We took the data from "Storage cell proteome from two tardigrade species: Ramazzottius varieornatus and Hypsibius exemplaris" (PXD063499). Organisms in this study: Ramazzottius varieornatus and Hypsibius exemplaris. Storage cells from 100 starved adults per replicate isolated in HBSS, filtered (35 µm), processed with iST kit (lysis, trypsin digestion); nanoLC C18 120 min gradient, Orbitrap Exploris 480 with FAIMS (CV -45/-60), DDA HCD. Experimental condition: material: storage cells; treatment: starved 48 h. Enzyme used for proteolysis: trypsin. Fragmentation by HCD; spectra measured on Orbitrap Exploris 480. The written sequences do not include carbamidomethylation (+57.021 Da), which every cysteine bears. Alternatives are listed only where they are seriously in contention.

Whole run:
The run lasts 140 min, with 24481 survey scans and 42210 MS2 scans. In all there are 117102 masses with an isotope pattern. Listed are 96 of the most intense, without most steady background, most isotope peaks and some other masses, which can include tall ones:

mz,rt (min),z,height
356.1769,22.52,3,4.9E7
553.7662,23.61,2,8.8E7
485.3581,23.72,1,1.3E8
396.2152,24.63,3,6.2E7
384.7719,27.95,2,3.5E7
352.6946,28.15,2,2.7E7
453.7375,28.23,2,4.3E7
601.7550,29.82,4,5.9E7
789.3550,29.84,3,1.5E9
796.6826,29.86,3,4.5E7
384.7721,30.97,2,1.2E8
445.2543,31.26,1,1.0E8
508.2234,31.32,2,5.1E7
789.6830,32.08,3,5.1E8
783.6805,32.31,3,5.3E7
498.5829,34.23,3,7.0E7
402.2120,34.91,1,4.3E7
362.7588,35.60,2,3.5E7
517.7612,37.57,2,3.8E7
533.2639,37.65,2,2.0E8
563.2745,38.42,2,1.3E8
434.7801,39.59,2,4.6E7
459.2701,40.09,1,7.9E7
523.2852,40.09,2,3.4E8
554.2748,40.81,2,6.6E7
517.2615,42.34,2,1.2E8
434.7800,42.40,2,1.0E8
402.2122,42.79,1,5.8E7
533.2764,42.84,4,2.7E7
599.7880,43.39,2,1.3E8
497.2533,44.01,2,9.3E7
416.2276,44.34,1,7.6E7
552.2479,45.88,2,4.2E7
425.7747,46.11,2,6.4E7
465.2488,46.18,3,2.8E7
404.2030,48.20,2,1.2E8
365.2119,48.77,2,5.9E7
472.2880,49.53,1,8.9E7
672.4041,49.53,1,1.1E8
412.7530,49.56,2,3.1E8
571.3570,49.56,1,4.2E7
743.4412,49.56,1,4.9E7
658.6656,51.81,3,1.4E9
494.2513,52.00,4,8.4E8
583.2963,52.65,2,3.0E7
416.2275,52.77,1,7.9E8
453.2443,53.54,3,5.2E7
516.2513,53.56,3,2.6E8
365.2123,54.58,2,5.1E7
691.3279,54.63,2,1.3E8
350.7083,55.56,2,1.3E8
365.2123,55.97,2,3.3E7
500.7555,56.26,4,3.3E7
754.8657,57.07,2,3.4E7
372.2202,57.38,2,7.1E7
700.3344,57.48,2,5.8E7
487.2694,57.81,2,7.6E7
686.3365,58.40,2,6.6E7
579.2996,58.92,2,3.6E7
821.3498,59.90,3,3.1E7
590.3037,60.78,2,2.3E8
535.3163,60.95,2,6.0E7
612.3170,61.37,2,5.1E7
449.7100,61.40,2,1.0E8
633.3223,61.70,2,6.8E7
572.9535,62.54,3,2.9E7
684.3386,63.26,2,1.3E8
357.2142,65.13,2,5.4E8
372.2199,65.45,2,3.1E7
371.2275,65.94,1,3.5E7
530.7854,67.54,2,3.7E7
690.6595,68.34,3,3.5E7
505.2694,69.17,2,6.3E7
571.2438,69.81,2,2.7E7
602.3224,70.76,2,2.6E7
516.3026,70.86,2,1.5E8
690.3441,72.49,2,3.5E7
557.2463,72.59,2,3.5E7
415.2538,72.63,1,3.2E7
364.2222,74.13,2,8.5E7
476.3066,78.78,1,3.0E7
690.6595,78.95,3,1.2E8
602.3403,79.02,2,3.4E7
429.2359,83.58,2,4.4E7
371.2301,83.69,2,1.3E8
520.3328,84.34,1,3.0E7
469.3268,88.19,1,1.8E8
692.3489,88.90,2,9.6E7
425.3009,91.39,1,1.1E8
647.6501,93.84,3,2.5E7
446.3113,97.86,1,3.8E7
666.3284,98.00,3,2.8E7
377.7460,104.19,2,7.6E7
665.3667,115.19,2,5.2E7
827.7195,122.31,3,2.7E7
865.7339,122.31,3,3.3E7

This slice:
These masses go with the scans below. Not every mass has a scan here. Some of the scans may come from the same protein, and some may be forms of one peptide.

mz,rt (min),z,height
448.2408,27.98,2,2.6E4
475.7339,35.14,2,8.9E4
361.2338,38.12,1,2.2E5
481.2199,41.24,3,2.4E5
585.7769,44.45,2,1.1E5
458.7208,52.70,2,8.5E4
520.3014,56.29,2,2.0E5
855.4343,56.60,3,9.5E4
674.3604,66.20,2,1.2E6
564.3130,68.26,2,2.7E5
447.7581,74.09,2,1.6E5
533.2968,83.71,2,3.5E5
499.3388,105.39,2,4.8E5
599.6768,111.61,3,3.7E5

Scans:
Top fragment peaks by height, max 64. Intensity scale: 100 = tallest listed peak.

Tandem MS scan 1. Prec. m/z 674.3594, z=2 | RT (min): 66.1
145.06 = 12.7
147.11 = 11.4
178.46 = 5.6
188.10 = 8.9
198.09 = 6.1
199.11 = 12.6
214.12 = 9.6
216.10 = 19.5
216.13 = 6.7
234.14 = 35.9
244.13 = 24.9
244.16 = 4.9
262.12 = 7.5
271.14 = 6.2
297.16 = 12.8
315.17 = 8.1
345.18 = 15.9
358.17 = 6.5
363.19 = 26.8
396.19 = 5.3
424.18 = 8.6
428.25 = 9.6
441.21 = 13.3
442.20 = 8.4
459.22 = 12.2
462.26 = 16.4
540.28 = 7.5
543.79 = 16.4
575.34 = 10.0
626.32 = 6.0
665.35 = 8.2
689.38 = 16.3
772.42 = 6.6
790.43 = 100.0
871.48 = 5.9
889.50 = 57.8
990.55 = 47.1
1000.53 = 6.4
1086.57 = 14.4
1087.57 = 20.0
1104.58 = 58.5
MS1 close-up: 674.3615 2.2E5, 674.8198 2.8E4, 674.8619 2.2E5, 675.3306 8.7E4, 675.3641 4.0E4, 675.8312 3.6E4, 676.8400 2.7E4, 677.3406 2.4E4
Candidates:
1. SGVNTVTNLVESK 0.99
From: 60S ribosomal protein L7a (BV898_08081, A0A1W0WRK1)
What each peak is:
- 790.43: y7
- 1104.58: y10
- 889.50: y8
- 990.55: y9
- 234.14: y2
- 363.19: y3
- 244.13: b3
- 1087.57: y10-NH3
- 216.10: int(NT)
- 462.26: y4
- 543.79: y10-H2O 2+
- 689.38: y6
- 345.18: y3-H2O
- 1086.57: y10-H2O
- 441.21: b5-H2O
- 297.16: int(VNT-H2O)
- 145.06: b2
- 459.22: b5
- 147.11: y1
- 575.34: y5
- 428.25: int(VTNL)
- 214.12: int(VN)
- 188.10: int(NT-CO)
- 665.35: p-H2O 2+
- 315.17: int(VNT)
- 540.28: b6-H2O
- 216.13: a3
- 772.42: y7-H2O
- 358.17: b4
- 271.14: int(GVN)
- 198.09: int(NT-H2O)
- 871.48: y8-H2O

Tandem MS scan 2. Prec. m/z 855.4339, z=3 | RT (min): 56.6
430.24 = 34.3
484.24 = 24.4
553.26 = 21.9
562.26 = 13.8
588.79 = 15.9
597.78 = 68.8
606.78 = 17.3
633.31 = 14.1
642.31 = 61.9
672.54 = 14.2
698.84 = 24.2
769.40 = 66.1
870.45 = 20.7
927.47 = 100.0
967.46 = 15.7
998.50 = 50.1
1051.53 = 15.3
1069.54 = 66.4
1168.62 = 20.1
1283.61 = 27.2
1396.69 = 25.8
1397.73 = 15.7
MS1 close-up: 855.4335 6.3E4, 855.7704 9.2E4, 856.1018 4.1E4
Candidates:
1. HNQLTSGTGASSAALVAAGTPNQPSAR 0.90
From: MD-2-related lipid-recognition domain-containing protein (BV898_03465, A0A1W0X5M0)
What each peak is:
- 927.47: y9
- 597.78: b13-H2O 2+
- 1069.54: y11
- 769.40: y7
- 642.31: b14 2+
- 998.50: y10
- 430.24: y4
- 1283.61: b14
- 1396.69: b15
- 484.24: b10 2+
- 698.84: b15 2+
- 870.45: y8
- 1168.62: y12
- 606.78: b13 2+
- 967.46: b10
- 1051.53: y11-H2O
- 633.31: b14-H2O 2+
- 562.26: b12-H2O 2+

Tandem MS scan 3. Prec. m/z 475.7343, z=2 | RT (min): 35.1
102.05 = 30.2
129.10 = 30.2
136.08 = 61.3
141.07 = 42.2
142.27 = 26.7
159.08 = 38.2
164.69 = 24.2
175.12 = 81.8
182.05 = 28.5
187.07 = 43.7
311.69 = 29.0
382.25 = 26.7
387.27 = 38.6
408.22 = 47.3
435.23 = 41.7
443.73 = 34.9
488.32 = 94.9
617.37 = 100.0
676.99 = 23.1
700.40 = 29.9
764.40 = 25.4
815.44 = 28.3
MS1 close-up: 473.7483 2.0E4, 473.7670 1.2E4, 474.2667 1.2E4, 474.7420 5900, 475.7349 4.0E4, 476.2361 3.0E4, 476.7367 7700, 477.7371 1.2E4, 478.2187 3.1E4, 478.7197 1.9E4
Candidates:
1. ADM[Oxidation]ETLVR 0.95
From: dihydropyrimidinase (BV898_05934, A0A1W0WYE2)
What each peak is:
- 617.37: y5
- 488.32: y4
- 175.12: y1
- 187.07: b2
- 387.27: y3
- 159.08: a2
- 102.05: imm E
- 764.40: y6

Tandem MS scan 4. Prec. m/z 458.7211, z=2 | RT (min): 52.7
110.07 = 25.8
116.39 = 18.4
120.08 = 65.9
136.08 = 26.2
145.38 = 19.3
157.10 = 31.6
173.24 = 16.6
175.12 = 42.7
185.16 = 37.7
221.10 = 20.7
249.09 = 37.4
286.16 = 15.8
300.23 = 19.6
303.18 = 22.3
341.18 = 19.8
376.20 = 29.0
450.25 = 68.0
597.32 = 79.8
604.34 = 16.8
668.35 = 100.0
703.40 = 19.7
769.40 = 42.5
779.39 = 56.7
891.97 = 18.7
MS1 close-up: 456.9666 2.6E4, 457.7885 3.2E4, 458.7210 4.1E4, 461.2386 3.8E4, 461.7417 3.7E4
Candidates:
1. M[Oxidation]TAFFQR 0.99
From: Cytochrome c oxidase subunit 5A, mitochondrial (BV898_03183, A0A1W0X5T8)
What each peak is:
- 668.35: y5
- 597.32: y4
- 450.25: y3
- 120.08: imm F
- 175.12: y1
- 769.40: y6
- 249.09: b2
- 376.20: y6-H2O 2+
- 303.18: y2
- 221.10: a2

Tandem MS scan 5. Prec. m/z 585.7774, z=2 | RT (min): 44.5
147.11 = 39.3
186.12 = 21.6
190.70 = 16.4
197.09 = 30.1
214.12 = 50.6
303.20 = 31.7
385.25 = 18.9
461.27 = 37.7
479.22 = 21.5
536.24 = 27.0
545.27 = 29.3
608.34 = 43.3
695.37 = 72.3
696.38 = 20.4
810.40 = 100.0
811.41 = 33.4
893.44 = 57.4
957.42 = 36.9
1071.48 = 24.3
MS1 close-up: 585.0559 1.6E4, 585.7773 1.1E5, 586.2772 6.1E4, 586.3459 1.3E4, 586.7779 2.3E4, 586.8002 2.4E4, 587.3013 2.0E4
Candidates:
1. VNM[Oxidation]DSFSAGVK 0.99
From: Very long-chain fatty acid transport protein (BV898_16972, A0A9X6RM00)
What each peak is:
- 810.40: y8
- 695.37: y7
- 893.44: y9-CH4SO
- 214.12: b2
- 608.34: y6
- 147.11: y1
- 461.27: y5
- 303.20: y3
- 197.09: b2-NH3
- 536.24: y10 2+
- 1071.48: y10
- 186.12: a2
- 479.22: y9 2+

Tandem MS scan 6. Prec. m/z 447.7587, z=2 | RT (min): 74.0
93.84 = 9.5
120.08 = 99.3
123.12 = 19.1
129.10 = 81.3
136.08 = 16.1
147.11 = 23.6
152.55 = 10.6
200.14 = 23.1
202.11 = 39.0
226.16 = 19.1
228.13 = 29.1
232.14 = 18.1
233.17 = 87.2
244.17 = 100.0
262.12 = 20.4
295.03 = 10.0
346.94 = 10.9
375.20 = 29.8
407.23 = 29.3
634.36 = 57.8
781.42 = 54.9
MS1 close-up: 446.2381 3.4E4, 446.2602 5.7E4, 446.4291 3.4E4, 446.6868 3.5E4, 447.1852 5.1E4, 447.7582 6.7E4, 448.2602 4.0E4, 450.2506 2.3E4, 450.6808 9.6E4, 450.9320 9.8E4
Candidates:
1. LFNIYPK 0.99
From: dihydropyrimidinase (BV898_05934, A0A1W0WYE2)
What each peak is:
- 244.17: y2
- 120.08: imm F
- 233.17: a2
- 129.10: y1-H2O
- 634.36: y5
- 781.42: y6
- 375.20: b3
- 407.23: y3
- 228.13: int(NI)
- 147.11: y1
- 200.14: int(NI-CO)
- 262.12: int(FN)
- 226.16: y2-H2O
- 136.08: imm Y

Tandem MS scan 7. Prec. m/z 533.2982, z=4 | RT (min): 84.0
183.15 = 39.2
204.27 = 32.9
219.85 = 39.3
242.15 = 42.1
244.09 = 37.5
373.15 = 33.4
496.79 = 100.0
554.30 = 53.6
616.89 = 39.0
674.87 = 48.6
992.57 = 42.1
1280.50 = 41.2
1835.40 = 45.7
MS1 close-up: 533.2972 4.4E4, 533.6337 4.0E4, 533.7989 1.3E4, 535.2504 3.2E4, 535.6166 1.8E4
Candidates:
1. VQAELLQLQDPLGIRHDGK 0.60
From: MD-2-related lipid-recognition domain-containing protein (BV898_03465, A0A1W0X5M0), if the peptide is right
What each peak is:
- 496.79: y9 2+
- 554.30: y10 2+
- 674.87: y12 2+
- 992.57: y9
- 242.15: int(LQ)
- 244.09: int(QD)

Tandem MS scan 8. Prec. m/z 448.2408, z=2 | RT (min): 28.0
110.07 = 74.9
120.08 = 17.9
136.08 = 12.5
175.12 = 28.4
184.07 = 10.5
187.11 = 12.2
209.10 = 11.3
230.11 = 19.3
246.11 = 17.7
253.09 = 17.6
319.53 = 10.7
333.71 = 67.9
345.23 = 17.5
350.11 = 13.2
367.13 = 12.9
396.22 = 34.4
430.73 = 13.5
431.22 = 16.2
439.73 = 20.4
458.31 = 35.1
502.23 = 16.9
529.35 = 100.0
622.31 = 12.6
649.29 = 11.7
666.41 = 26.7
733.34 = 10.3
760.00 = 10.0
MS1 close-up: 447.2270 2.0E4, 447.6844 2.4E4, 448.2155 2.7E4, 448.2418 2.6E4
Candidates:
1. NDHALAVR 0.99
From: Cytochrome c oxidase subunit 5A, mitochondrial (BV898_03183, A0A1W0X5T8)
What each peak is:
- 529.35: y5
- 110.07: imm H
- 333.71: y6 2+
- 458.31: y4
- 175.12: y1
- 666.41: y6
- 439.73: p-NH3 2+
- 253.09: int(DH)
- 345.23: y3
- 350.11: b3-NH3
- 367.13: b3

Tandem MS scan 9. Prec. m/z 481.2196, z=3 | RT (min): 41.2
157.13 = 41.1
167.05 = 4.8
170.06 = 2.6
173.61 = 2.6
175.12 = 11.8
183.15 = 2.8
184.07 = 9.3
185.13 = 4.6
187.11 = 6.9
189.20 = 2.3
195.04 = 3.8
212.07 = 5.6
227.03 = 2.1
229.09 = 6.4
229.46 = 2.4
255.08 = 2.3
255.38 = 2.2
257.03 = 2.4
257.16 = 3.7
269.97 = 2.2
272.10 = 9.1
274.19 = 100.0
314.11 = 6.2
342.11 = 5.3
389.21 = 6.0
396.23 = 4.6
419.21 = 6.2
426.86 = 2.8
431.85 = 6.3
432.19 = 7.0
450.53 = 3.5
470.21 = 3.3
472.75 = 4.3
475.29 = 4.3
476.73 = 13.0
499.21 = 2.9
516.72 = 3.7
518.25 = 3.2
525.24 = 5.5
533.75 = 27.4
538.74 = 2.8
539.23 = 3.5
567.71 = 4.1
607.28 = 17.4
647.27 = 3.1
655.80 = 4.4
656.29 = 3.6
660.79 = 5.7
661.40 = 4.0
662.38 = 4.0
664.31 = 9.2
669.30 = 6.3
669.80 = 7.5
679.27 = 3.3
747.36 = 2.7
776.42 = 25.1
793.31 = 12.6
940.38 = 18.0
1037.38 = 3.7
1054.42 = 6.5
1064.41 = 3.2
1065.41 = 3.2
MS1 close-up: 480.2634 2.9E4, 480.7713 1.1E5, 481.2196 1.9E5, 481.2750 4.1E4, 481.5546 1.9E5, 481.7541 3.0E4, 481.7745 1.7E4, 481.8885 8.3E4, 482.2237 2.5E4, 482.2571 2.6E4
Candidates:
1. NNFNDRYEDVR 0.99
From: 60S ribosomal protein L7a (BV898_08081, A0A1W0WRK1)
What each peak is:
- 274.19: y2
- 533.75: y8 2+
- 607.28: y9 2+
- 476.73: y7 2+
- 175.12: y1
- 664.31: y10 2+
- 229.09: b2
- 419.21: y6 2+
- 389.21: y3
- 212.07: b2-NH3
- 525.24: y8-NH3 2+
- 655.80: y10-NH3 2+
- 257.16: y2-NH3
- 518.25: y4

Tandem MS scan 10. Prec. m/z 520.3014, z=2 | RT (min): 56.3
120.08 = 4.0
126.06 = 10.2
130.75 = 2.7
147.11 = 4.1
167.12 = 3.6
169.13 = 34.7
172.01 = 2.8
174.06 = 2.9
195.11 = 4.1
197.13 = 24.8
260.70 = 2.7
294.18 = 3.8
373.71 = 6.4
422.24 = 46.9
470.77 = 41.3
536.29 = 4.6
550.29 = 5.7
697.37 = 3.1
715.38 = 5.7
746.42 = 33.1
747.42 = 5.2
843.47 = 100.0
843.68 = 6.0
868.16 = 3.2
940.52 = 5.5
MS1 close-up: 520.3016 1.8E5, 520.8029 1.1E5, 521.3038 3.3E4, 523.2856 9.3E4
Candidates:
1. VPPPINQFK 0.99
From: 60S ribosomal protein L7a (BV898_08081, A0A1W0WRK1)
What each peak is:
- 843.47: y7
- 422.24: y3
- 470.77: y8 2+
- 169.13: a2
- 746.42: b7
- 197.13: b2
- 373.71: y6 2+
- 940.52: y8
- 536.29: y4
- 195.11: int(PP)
- 147.11: y1
- 120.08: imm F
- 294.18: b3
- 167.12: int(PP-CO)
- 697.37: int(PPINQF)

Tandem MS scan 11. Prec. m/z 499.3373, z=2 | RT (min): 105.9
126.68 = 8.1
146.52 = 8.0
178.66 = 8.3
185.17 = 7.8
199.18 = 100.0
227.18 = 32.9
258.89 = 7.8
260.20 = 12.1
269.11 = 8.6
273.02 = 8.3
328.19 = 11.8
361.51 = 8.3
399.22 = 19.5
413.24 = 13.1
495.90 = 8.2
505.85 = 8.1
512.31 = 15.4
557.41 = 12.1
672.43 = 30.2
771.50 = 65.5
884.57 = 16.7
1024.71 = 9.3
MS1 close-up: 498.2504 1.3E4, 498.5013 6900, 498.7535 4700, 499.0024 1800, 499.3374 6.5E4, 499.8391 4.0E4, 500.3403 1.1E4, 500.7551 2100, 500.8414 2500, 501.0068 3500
Candidates:
1. LLVDLAILK 0.90
From: Cytochrome b-c1 complex subunit 2, mitochondrial (BV898_09287, A0A1W0WN80)
What each peak is:
- 199.18: a2
- 771.50: y7
- 227.18: b2
- 672.43: y6
- 399.22: int(VDLA)
- 884.57: y8
- 413.24: int(DLAI)
- 557.41: y5
- 260.20: y2
- 328.19: int(LVD)

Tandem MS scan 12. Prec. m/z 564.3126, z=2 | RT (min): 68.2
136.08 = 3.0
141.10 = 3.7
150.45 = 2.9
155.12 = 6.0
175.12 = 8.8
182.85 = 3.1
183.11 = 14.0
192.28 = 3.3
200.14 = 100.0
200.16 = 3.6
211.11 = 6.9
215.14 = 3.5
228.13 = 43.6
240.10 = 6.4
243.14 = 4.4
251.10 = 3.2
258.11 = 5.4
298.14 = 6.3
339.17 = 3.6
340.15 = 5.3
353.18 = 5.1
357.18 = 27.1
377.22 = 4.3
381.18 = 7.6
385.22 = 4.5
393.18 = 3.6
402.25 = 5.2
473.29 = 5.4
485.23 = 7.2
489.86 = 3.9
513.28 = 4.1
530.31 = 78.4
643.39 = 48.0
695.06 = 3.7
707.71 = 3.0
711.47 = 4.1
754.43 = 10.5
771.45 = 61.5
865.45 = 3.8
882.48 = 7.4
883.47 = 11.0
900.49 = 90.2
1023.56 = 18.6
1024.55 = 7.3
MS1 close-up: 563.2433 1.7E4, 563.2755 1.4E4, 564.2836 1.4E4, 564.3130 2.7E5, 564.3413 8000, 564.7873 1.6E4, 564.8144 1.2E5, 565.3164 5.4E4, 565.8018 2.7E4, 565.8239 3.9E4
Candidates:
1. NLEQLGANLR 0.99
From: Cytochrome b-c1 complex subunit 2, mitochondrial (BV898_09287, A0A1W0WN80)
What each peak is:
- 200.14: a2
- 900.49: y8
- 530.31: y5
- 771.45: y7
- 643.39: y6
- 228.13: b2
- 357.18: b3
- 883.47: y8-NH3
- 754.43: y7-NH3
- 175.12: y1
- 882.48: y8-H2O
- 485.23: b4
- 211.11: b2-NH3
- 240.10: int(EQ-H2O)
- 473.29: y4
- 258.11: int(EQ)
- 340.15: b3-NH3
- 402.25: y3
- 385.22: y3-NH3
- 243.14: int(LE)
- 513.28: y5-NH3
- 339.17: b3-H2O
- 215.14: int(LE-CO)

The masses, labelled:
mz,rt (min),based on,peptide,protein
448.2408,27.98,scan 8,NDHALAVR,"Cytochrome c oxidase subunit 5A, mitochondrial (A0A1W0X5T8)"
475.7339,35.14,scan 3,ADM[Oxidation]ETLVR,dihydropyrimidinase (A0A1W0WYE2)
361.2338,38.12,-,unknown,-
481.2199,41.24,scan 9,NNFNDRYEDVR,60S ribosomal protein L7a (A0A1W0WRK1)
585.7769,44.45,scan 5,VNM[Oxidation]DSFSAGVK,Very long-chain fatty acid transport protein (A0A9X6RM00)
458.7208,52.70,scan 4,M[Oxidation]TAFFQR,"Cytochrome c oxidase subunit 5A, mitochondrial (A0A1W0X5T8)"
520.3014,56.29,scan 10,VPPPINQFK,60S ribosomal protein L7a (A0A1W0WRK1)
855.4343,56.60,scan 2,HNQLTSGTGASSAALVAAGTPNQPSAR,MD-2-related lipid-recognition domain-containing protein (A0A1W0X5M0)
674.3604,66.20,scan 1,SGVNTVTNLVESK,60S ribosomal protein L7a (A0A1W0WRK1)
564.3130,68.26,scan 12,NLEQLGANLR,"Cytochrome b-c1 complex subunit 2, mitochondrial (A0A1W0WN80)"
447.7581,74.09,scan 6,LFNIYPK,dihydropyrimidinase (A0A1W0WYE2)
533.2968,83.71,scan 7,VQAELLQLQDPLGIRHDGK (uncertain),"MD-2-related lipid-recognition domain-containing protein (A0A1W0X5M0), if the peptide is right"
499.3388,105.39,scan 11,LLVDLAILK,"Cytochrome b-c1 complex subunit 2, mitochondrial (A0A1W0WN80)"
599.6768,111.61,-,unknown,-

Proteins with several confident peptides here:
- Scans 1, 9 and 10: 3 peptides of 60S ribosomal protein L7a (BV898_08081, A0A1W0WRK1). These scans cover residues 81-89, 143-155 and 229-239 of its 340 residues.
- Scans 3 and 6: 2 peptides of dihydropyrimidinase (BV898_05934, A0A1W0WYE2). These scans cover residues 144-151 and 385-391 of its 491 residues.
- Scans 4 and 8: 2 peptides of Cytochrome c oxidase subunit 5A, mitochondrial (BV898_03183, A0A1W0X5T8). These scans cover residues 48-54 and 92-99 of its 154 residues.
- Scans 11 and 12: 2 peptides of Cytochrome b-c1 complex subunit 2, mitochondrial (BV898_09287, A0A1W0WN80). These scans cover residues 111-120 and 167-175 of its 205 residues.